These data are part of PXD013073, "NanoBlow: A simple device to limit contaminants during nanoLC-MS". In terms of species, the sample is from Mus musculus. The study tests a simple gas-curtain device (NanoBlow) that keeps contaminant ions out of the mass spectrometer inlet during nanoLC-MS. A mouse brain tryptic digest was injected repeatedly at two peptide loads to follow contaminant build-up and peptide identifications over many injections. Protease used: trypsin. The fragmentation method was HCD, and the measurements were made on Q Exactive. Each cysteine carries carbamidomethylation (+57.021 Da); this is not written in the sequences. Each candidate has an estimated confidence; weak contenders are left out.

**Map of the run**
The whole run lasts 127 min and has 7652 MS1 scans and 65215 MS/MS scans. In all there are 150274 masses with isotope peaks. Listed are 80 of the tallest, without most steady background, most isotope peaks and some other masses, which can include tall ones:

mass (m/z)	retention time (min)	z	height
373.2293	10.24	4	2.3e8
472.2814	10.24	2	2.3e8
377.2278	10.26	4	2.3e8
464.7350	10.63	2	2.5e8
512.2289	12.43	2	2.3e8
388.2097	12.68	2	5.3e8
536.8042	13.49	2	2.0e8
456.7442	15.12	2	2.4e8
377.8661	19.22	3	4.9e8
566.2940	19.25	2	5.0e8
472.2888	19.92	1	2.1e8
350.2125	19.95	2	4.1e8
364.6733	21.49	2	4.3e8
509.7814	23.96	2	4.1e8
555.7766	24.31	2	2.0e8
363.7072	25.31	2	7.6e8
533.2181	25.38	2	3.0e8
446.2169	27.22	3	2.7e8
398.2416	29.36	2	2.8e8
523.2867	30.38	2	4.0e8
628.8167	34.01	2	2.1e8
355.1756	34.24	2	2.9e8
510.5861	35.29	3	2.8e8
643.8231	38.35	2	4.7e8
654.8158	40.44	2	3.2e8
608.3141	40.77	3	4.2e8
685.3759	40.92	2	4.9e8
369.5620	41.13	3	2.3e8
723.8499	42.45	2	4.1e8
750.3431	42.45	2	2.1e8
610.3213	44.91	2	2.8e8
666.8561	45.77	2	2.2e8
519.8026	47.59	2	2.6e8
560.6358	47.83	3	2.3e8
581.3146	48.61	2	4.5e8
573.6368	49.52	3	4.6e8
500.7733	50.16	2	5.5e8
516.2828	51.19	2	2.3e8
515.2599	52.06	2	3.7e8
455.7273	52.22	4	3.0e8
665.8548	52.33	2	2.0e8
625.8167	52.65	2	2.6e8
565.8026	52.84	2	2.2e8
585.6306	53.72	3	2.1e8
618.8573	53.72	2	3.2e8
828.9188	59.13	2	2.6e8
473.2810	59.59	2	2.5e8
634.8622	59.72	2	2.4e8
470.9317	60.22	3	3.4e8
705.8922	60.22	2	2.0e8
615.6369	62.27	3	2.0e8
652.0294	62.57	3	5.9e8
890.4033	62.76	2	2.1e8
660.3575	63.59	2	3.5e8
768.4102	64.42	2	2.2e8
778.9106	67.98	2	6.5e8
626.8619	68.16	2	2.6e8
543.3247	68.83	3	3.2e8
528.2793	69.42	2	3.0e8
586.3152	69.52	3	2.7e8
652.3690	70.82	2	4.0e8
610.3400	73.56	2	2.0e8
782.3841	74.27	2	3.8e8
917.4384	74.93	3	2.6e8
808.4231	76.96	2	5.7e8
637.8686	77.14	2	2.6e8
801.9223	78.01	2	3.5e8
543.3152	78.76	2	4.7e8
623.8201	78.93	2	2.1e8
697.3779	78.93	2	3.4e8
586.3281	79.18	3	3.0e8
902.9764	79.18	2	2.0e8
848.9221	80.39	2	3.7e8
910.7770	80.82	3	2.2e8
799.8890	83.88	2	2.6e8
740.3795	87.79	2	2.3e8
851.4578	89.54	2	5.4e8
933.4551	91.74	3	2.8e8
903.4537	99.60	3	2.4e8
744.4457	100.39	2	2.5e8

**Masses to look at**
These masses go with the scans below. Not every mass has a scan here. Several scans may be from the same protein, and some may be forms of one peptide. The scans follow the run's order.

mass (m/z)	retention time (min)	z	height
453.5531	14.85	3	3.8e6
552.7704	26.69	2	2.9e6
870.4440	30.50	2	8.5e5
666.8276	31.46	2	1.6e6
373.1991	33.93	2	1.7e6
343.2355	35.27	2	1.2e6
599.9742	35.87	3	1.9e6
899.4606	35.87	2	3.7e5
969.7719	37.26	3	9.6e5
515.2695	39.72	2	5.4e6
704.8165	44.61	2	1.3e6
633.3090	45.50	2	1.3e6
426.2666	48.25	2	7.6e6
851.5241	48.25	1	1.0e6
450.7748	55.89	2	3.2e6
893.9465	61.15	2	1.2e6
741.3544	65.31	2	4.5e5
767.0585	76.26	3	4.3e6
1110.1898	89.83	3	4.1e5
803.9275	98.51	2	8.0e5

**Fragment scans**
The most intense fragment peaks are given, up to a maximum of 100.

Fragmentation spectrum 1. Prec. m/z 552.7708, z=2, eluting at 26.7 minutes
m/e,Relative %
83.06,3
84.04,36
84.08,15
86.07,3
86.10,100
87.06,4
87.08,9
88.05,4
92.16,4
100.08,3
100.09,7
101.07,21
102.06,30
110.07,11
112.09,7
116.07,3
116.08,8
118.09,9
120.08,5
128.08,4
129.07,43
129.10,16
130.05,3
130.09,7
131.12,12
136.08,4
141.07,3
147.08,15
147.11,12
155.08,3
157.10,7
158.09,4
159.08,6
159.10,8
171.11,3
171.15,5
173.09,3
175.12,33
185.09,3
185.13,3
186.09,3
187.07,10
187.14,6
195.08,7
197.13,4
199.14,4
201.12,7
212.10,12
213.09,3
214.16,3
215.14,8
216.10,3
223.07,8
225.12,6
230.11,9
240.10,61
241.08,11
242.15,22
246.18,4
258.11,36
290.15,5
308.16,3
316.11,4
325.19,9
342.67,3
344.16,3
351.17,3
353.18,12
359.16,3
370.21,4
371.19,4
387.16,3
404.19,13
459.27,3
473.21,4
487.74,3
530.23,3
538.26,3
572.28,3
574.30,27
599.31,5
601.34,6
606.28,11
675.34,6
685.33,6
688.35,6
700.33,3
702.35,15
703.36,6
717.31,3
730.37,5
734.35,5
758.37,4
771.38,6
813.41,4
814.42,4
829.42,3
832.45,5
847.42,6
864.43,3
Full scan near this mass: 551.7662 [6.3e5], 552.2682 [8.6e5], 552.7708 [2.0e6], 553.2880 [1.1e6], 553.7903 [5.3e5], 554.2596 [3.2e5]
Fragment annotation: y1 175.12, y5 734.35, y6 847.42, b2 258.11, b3 371.19, y1-NH3 158.09, y5-NH3 717.31, y5-NH3²⁺ 359.16, b2-H2O 240.10, b2-NH3 241.08, b3-H2O 353.18, a1 101.07, a2 230.11, imm. E-H2O 84.04, imm. L/I 86.10, imm. E 102.06, imm. H 110.07, imm. R-NH3 112.09, imm. Y 136.08
Best candidate: QELYHMQR
P(correct): 85%
Alternatives: n/a
From: Cilia- and flagella-associated protein 58 (Cfap58, B2RW38)

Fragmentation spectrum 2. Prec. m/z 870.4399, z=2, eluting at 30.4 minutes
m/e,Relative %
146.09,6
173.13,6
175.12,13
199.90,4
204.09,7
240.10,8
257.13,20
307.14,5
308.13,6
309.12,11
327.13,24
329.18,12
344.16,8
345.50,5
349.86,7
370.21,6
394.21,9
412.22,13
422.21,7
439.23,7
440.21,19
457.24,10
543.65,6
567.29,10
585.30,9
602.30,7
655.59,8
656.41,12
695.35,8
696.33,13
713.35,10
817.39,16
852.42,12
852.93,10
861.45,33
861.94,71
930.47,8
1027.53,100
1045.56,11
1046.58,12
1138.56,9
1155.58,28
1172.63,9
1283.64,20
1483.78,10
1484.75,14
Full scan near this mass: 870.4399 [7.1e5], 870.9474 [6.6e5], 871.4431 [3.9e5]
Fragment annotation: y1 175.12, y5 602.30, y7 817.39, y8 930.47, y9 1027.53, y10 1155.58, y11 1283.64, y13 1483.78, b2 257.13, b3 344.16, b4 457.24, b5 585.30, b6 713.35, y10-NH3 1138.56, b2-NH3 240.10, b3-NH3 327.13, b4-H2O 439.23, b4-NH3 440.21, b5-H2O 567.29, b6-H2O 695.35, b6-NH3 696.33, parent-H2O²⁺ 861.45, parent-NH3²⁺ 861.94, internal QSL 329.18, internal LQQ 370.21
Best candidate: QQSLQQPLSQNQQGR
P(correct): 99%
Alternatives: n/a
From: Synaptotagmin-7 (Syt7, A0A498WGM0)

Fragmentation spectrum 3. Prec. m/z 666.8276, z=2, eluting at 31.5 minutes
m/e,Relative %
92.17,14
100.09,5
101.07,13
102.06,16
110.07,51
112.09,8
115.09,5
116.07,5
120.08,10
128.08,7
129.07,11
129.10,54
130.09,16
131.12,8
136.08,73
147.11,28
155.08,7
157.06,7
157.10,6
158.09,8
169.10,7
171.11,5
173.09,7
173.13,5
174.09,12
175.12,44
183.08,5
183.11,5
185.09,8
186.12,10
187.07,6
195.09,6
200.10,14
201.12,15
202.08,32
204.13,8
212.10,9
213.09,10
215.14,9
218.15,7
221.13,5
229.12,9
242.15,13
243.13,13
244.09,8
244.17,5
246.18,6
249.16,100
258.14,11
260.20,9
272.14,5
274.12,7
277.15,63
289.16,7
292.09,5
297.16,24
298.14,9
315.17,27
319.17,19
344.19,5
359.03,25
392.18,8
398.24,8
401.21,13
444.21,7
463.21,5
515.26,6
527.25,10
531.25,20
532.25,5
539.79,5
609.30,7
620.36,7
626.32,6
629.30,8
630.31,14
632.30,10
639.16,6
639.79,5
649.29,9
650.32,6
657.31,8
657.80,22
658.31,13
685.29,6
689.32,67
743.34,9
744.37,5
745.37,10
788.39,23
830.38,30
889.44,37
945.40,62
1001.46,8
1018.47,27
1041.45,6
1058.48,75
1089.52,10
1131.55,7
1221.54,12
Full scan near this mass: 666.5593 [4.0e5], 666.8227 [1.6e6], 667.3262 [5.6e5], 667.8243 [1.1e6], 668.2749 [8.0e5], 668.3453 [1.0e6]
Fragment annotation: y1 175.12, y3 319.17, y5 531.25, y6 632.30, y7 689.32, y8 788.39, y9 889.44, y10 1018.47, y11 1131.55, b2 202.08, b3 315.17, b4 444.21, y1-NH3 158.09, y10-NH3 1001.46, b3-H2O 297.16, b3-NH3 298.14, b5-H2O 527.25, b6-H2O 626.32, a2 174.09, parent-NH3²⁺ 658.31, internal TVG 258.14, imm. E 102.06, imm. R-NH3 112.09
Best candidate: NSLETVGTPDSGR
P(correct): 99%
Alternatives: n/a
From: Synaptotagmin-7 (Syt7, A0A498WGM0)

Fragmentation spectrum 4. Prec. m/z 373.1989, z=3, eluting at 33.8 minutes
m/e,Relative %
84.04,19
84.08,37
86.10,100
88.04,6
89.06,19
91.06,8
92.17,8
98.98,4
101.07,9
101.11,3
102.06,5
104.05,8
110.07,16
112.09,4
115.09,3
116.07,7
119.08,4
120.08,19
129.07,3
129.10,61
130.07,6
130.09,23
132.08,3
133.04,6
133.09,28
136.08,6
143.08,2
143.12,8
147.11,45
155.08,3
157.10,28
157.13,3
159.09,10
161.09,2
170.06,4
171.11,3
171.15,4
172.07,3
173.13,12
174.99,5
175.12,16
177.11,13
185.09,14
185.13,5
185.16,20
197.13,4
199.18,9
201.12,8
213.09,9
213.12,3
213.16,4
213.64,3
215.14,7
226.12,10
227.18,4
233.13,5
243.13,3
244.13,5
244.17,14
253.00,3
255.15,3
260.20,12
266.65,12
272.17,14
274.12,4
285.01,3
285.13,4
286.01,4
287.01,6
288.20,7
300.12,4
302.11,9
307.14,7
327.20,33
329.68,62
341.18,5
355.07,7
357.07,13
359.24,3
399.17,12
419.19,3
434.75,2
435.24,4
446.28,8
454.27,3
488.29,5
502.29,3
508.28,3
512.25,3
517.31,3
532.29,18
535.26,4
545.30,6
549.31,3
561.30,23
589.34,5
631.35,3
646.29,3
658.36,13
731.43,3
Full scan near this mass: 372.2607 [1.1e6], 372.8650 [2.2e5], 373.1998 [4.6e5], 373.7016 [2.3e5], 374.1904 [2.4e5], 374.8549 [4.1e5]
Fragment annotation: -
Best candidate: no confident match

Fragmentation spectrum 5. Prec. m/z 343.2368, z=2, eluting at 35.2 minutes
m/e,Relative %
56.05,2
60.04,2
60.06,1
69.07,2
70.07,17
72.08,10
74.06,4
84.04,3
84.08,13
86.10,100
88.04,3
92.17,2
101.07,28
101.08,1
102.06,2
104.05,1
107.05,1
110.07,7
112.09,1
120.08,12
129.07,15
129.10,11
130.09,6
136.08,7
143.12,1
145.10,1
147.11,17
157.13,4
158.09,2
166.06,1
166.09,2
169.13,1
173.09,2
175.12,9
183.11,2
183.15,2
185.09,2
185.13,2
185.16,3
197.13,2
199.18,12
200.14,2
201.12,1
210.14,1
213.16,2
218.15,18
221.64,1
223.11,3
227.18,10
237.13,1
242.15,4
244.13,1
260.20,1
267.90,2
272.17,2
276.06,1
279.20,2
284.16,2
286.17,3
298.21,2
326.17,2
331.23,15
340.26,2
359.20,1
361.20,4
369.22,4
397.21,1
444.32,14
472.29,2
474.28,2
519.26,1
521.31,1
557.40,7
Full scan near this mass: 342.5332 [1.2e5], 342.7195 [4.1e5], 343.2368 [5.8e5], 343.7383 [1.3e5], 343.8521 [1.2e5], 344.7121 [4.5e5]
Fragment annotation: y1 147.11, y2 218.15, y3 331.23, y4 444.32, y5 557.40, y5²⁺ 279.20, b2 129.07, b3 242.15, y1-H2O 129.10, y1-NH3 130.09, y2-H2O 200.14, y2-NH3 201.12, a2 101.07, internal AI-CO 157.13, internal AI 185.13, internal II-CO 199.18, internal II 227.18, internal AII 298.21, internal IIL 340.26, imm. K-NH3 84.08, imm. L/I 86.10
Best candidate: GAIILAK
P(correct): 98%
Alternatives: n/a
From: Small ribosomal subunit protein uS5 (Rps2, P25444)

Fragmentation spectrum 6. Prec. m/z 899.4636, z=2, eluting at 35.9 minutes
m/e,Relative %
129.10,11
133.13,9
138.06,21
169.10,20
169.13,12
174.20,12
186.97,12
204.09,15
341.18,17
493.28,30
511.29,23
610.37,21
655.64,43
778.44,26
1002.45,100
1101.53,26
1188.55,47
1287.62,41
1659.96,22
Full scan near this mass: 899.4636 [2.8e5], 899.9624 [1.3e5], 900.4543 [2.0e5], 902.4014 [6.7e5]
Fragment annotation: y10 1002.45, y12 1188.55, y13 1287.62, b2 169.10, b6 511.29, y1-H2O 129.10, b6-H2O 493.28, b9-H2O 778.44, internal PVGS 341.18
Best candidate: APVGSVVSVPSHSSASSDK
P(correct): 90%
Alternatives: n/a
From: Arf-GAP domain and FG repeat-containing protein 1 (Agfg1, Q8K2K6)

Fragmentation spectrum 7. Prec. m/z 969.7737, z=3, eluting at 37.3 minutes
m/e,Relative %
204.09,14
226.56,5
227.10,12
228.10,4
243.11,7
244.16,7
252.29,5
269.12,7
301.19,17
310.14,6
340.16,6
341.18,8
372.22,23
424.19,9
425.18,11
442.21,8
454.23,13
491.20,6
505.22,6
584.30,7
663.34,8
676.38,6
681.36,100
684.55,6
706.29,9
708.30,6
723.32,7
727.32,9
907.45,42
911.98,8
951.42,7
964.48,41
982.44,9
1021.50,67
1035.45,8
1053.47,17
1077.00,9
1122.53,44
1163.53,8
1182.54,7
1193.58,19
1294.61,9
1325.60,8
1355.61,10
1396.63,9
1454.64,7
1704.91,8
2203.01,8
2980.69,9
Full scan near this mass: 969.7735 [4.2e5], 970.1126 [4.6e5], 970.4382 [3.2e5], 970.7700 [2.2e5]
Fragment annotation: y2 244.16, y3 301.19, y4 372.22, y6 584.30, y7 681.36, y7²⁺ 341.18, y9 907.45, y9²⁺ 454.23, y10 964.48, y11 1021.50, y12 1122.53, y13 1193.58, y14 1294.61, y15 1454.64, b3 243.11, b6 442.21, b14 982.44, b15 1053.47, b19 1325.60, b20 1396.63, y7-H2O 663.34, b6-H2O 424.19, b6-NH3 425.18, b15-H2O 1035.45, b17-H2O 1163.53, internal PE 227.10, internal PPD 310.14
Best candidate: GQGAGAGGGSGPGAAGAGSAGCTATGGPEPPDAGPK
P(correct): 99%
Alternatives: n/a
From: Metabotropic glutamate receptor 5 (Grm5, Q3UVX5)

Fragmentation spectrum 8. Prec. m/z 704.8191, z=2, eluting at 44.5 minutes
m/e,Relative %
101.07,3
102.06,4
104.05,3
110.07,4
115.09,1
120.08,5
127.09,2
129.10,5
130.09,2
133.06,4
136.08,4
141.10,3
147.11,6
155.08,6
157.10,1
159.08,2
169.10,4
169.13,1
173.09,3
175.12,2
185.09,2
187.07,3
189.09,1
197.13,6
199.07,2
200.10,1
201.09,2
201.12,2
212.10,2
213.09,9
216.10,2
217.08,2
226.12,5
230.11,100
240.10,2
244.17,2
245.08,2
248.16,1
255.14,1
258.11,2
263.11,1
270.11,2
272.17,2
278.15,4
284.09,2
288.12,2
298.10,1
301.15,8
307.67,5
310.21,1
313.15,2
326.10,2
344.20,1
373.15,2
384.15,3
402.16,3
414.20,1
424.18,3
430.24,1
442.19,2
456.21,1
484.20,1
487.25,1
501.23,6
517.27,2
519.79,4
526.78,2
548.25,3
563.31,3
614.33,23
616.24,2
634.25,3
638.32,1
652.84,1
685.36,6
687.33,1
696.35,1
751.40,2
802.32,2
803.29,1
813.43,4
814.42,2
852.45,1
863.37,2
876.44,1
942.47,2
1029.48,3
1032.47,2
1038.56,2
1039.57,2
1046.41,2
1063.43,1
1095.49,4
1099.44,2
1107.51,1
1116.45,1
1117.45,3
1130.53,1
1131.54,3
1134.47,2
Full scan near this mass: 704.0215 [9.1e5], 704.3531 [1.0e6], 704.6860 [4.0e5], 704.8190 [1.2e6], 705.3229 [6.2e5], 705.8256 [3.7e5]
Fragment annotation: y1 147.11, y2 248.16, y11 1095.49, y11²⁺ 548.25, b2 169.10, b3 226.12, b4 313.15, b5 414.20, b6 501.23, y1-H2O 129.10, y1-NH3 130.09, a2 141.10, imm. Q 101.07
Best candidate: APGSTSGTSQDGNTK as its M+1 isotope
P(correct): 65%
Alternatives: n/a
From: Triple functional domain protein (Trio, Q0KL02), if the peptide is right

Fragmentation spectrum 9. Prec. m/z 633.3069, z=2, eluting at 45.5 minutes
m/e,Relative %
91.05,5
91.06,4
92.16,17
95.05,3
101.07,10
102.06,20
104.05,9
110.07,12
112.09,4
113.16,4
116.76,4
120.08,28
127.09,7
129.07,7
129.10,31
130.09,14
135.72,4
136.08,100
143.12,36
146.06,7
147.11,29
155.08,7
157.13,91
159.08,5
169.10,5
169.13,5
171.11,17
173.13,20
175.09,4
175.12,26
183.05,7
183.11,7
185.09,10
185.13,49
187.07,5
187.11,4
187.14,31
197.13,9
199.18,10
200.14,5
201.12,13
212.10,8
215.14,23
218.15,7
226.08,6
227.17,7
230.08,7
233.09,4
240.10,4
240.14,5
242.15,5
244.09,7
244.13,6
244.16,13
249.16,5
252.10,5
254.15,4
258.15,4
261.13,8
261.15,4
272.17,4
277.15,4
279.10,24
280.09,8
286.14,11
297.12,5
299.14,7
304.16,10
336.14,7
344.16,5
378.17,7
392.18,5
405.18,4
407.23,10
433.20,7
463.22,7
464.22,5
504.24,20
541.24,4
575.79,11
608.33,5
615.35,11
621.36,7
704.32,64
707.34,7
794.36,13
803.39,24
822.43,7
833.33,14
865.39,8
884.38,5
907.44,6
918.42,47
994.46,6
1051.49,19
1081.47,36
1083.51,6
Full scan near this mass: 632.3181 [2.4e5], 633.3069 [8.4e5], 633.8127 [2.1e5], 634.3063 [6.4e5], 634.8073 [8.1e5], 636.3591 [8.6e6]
Fragment annotation: y1 175.12, y2 304.16, y3 433.20, y4 504.24, y6 704.32, y7 803.39, y8 918.42, y9 1081.47, y9²⁺ 541.24, b2 185.13, b4 463.22, a2 157.13, internal DVA 286.14, internal YDV 378.17, internal LYD 392.18, imm. E 102.06, imm. R-NH3 112.09, imm. Y 136.08
Best candidate: ALYDVAEAEER
P(correct): 99%
Alternatives: n/a
From: Metabotropic glutamate receptor 5 (Grm5, Q3UVX5)

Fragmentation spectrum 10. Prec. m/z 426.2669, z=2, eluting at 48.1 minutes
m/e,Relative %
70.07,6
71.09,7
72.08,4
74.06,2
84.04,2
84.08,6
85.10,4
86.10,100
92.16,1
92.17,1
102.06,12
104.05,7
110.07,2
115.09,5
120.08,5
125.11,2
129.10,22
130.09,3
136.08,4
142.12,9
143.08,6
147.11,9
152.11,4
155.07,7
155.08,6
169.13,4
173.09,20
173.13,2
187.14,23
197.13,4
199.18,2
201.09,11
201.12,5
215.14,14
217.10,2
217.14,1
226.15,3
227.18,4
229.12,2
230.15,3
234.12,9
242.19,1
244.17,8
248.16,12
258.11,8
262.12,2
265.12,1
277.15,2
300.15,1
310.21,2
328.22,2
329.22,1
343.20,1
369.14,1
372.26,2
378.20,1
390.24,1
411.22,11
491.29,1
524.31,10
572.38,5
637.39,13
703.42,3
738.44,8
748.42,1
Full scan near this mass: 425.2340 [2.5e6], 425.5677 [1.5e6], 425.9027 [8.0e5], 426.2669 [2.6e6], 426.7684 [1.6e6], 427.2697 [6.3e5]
Fragment annotation: y1 147.11, y2 248.16, y3 411.22, y4 524.31, y5 637.39, y6 738.44, b2 215.14, b3 328.22, y1-H2O 129.10, y1-NH3 130.09, y2-H2O 230.15, b2-H2O 197.13, b3-H2O 310.21, a2 187.14, internal IL-CO 199.18, internal IL 227.18, internal YT 265.12, internal LY 277.15, internal LYT 378.20, internal ILY 390.24, internal TILY 491.29, imm. T 74.06, imm. K-NH3 84.08, imm. L/I 86.10, imm. Y 136.08
Best candidate: LTILYTK
P(correct): 99%
Alternatives: n/a
From: NADH dehydrogenase [ubiquinone] 1 alpha subcomplex subunit 5 (Ndufa5, Q9CPP6)

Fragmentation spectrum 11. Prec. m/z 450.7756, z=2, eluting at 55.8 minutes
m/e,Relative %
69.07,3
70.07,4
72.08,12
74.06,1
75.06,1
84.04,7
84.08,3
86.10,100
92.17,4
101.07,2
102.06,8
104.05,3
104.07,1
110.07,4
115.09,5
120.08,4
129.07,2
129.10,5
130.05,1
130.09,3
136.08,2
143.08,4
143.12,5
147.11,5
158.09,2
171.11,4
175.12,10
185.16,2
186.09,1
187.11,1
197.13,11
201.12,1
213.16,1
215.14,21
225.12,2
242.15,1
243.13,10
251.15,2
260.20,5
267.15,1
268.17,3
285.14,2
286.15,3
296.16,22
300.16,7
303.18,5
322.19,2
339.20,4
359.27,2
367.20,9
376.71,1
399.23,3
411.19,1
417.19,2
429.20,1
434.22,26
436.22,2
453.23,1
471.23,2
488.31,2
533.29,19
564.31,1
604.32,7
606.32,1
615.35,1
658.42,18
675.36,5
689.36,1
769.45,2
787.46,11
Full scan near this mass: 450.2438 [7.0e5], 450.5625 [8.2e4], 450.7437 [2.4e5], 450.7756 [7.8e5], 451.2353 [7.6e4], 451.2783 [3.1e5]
Fragment annotation: y1 147.11, y2 260.20, y3 359.27, y4 488.31, y6 658.42, y7 787.46, b2 243.13, b3 300.16, y1-H2O 129.10, y1-NH3 130.09, y7-H2O 769.45, b2-H2O 225.12, a2 215.14, internal GL-CO 143.12, internal GL 171.11, internal VL-CO 185.16, internal VL 213.16, internal GLEV 399.23, internal EGLE 429.20, imm. V 72.08, imm. E-H2O 84.04, imm. K-NH3 84.08, imm. L/I 86.10, imm. E 102.06
Best candidate: IEGLEVLK
P(correct): 99%
Alternatives: n/a
From: Protein phosphatase 1 regulatory subunit 7 (Ppp1r7, Q3UM45)

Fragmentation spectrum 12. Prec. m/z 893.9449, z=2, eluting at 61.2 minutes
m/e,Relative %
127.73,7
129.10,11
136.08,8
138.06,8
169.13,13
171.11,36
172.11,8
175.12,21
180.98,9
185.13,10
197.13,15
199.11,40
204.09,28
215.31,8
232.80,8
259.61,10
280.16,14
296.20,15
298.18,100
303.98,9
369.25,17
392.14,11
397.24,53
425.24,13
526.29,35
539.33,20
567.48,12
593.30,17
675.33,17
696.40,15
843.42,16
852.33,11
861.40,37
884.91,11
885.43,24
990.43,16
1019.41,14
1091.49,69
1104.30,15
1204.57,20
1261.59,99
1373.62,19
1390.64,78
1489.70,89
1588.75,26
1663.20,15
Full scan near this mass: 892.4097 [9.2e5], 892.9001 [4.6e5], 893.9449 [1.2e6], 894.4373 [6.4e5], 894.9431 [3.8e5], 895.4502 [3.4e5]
Fragment annotation: y1 175.12, y5 675.33, y7 861.40, y8 990.43, y9 1091.49, y10 1204.57, y11 1261.59, y12 1390.64, y13 1489.70, y15²⁺ 843.42, b2 199.11, b3 298.18, b4 397.24, b5 526.29, b7 696.40, b3-H2O 280.16, a2 171.11, a4 369.25, parent-NH3²⁺ 885.43, internal PV-CO 169.13, internal PV 197.13, internal PVV 296.20, internal PVVE 425.24
Best candidate: TPVVEGLTEGEEEELR
P(correct): 99%
Alternatives: n/a
From: Tumor protein D54 (Tpd52l2, Q9CYZ2)

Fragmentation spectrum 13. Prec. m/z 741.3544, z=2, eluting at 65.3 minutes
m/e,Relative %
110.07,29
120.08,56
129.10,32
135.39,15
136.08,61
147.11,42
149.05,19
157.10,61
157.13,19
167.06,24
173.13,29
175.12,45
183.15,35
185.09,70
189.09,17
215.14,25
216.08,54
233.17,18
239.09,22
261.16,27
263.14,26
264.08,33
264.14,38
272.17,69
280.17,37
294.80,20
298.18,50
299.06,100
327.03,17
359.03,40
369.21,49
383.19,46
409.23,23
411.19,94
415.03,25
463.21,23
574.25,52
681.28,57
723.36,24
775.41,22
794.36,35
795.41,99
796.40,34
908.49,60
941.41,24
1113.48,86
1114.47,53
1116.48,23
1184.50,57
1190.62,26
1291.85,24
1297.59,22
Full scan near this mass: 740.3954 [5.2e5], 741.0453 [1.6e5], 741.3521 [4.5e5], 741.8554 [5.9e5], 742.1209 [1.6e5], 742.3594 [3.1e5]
Fragment annotation: y1 175.12, y3 463.21, y5 681.28, y6 794.36, y9 1113.48, y10 1184.50, y11 1297.59, b2 185.09, b3 298.18, b4 369.21, b3-H2O 280.17, a2 157.10, imm. F 120.08
Best candidate: SPLAGDFISMQCR
P(correct): 99%
Alternatives: n/a
From: Actin-like protein 6B (Actl6b, Q99MR0)

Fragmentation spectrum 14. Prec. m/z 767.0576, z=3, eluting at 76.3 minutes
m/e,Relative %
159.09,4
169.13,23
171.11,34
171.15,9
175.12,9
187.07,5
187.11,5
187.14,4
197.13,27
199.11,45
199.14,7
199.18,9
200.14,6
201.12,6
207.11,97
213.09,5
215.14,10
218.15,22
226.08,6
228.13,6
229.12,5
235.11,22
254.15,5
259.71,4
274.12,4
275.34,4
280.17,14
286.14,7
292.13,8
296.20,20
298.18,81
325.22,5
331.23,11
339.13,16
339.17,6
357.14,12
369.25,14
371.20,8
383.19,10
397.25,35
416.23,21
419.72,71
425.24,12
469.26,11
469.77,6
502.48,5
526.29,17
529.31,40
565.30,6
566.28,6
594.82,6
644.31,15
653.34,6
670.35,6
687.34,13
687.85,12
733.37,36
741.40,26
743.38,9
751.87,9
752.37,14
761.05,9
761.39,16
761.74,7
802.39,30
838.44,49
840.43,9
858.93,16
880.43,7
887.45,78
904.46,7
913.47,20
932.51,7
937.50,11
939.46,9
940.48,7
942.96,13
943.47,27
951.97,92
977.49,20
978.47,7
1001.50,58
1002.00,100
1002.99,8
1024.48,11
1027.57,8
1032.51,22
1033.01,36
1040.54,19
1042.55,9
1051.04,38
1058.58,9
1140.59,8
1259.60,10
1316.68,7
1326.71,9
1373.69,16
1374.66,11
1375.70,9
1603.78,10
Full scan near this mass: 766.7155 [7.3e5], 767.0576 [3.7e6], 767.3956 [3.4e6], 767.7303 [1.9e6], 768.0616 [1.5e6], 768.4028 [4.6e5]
Relative to scan 12, the neutral mass is about 512.28 Da heavier. The peaks in common include scan 12's b2, b3, b4 and b5. Moved by the same mass: that scan's y7 to 1373.69 (y12 here), y9 to 1603.78 (y14 here).
Fragment annotation: y2 218.15, y3 331.23, y9 1058.58, y11 1316.68, y12 1373.69, y13²⁺ 751.87, y14 1603.78, y14²⁺ 802.39, y15²⁺ 858.93, y16²⁺ 887.45, y17²⁺ 951.97, y18²⁺ 1001.50, y19²⁺ 1051.04, b2 199.11, b3 298.18, b4 397.25, b5 526.29, y2-H2O 200.14, y2-NH3 201.12, y17-H2O²⁺ 942.96, b3-H2O 280.17, b6-H2O 565.30, b19-H2O²⁺ 1032.51, b19-NH3²⁺ 1033.01, a2 171.11, a4 369.25, parent-H2O³⁺ 761.05, parent-NH3³⁺ 761.39, internal PV-CO 169.13, internal VV-CO 171.15, internal EG 187.07, internal LT-CO 187.14, internal PV 197.13, internal VV 199.14, internal LT 215.14, internal VE 229.12, internal VEG 286.14, internal PVV 296.20, internal PVVE 425.24, y17-H2O²⁺+i 943.47, y18²⁺+i 1002.00
Best candidate: TPVVEGLTEGEEEELRAELAK
P(correct): 99%
Alternatives: n/a
From: Tumor protein D54 (Tpd52l2, Q9CYZ2)

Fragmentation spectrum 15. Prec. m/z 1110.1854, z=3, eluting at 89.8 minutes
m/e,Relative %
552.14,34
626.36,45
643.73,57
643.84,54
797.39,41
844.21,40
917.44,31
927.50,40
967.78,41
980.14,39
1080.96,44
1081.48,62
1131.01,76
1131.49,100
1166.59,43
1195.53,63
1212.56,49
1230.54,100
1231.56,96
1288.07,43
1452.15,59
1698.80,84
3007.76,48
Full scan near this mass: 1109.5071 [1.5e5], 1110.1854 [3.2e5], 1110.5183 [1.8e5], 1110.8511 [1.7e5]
Fragment annotation: y6 797.39, y10 1231.56, y18²⁺ 1080.96, y19²⁺ 1131.49, y20²⁺ 1195.53
Best candidate: LLEAAEQLAQTGECDPEEIYQ[Deamidated]AAHQLEDR
P(correct): 40%
Alternatives: LLEAAEQLAQTGECDPEEIYQAAHQLEDR as its M+1 isotope (10%)
Deamidation and a 13C precursor both add about 1 Da.
From: Triple functional domain protein (Trio, Q0KL02), if the peptide is right

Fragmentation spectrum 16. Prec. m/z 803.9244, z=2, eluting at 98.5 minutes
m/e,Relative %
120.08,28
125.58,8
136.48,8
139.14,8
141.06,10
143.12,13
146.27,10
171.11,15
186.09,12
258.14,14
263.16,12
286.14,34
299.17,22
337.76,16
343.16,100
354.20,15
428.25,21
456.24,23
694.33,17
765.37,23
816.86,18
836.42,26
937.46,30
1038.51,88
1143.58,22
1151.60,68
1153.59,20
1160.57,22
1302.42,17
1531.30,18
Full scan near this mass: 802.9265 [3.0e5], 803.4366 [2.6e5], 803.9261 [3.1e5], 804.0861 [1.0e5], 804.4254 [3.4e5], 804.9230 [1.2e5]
Fragment annotation: y7 765.37, y8 836.42, y9 937.46, y10 1038.51, y11 1151.60, b3 286.14, b4 343.16, b5 456.24, a3 258.14, a5 428.25, internal GL-CO 143.12, internal GL 171.11
Best candidate: DGLGILTTAASSMLEK
P(correct): 99%
Alternatives: n/a
From: Glutamate receptor ionotropic, NMDA 2A (Grin2a, P35436)

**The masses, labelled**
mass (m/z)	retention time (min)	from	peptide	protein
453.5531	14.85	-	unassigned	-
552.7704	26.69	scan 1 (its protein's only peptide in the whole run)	QELYHMQR	Cfap58 (rests on one peptide)
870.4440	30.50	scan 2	QQSLQQPLSQNQQGR	Syt7
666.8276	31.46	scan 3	NSLETVGTPDSGR	Syt7
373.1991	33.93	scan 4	unassigned	-
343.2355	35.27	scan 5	GAIILAK	Rps2
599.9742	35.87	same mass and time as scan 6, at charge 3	APVGSVVSVPSHSSASSDK	Agfg1
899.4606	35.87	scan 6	APVGSVVSVPSHSSASSDK	Agfg1
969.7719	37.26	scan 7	GQGAGAGGGSGPGAAGAGSAGCTATGGPEPPDAGPK	Grm5
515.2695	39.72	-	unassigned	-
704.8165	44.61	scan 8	APGSTSGTSQDGNTK as its M+1 isotope (uncertain)	Trio, if the peptide is right
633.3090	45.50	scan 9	ALYDVAEAEER	Grm5
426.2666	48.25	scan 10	LTILYTK	Ndufa5
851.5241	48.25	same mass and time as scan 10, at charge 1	LTILYTK	Ndufa5
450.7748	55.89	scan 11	IEGLEVLK	Ppp1r7
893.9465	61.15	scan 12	TPVVEGLTEGEEEELR	Tpd52l2
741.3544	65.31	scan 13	SPLAGDFISMQCR	Actl6b
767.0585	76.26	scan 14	TPVVEGLTEGEEEELRAELAK	Tpd52l2
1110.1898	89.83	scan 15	LLEAAEQLAQTGECDPEEIYQ[Deamidated]AAHQLEDR (only a guess)	Trio, if the peptide is right
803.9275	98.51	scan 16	DGLGILTTAASSMLEK	Grin2a

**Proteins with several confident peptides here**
- Scans 2 and 3: 2 peptides of Synaptotagmin-7 (Syt7, A0A498WGM0). These scans cover residues 51-63 and 225-239 of its 687 residues.
- Scans 7 and 9: 2 peptides of Metabotropic glutamate receptor 5 (Grm5, Q3UVX5). These scans cover residues 959-1005 of its 1203 residues.
- Scans 12 and 14: 2 peptides of Tumor protein D54 (Tpd52l2, Q9CYZ2). These scans cover residues 35-55 of its 220 residues.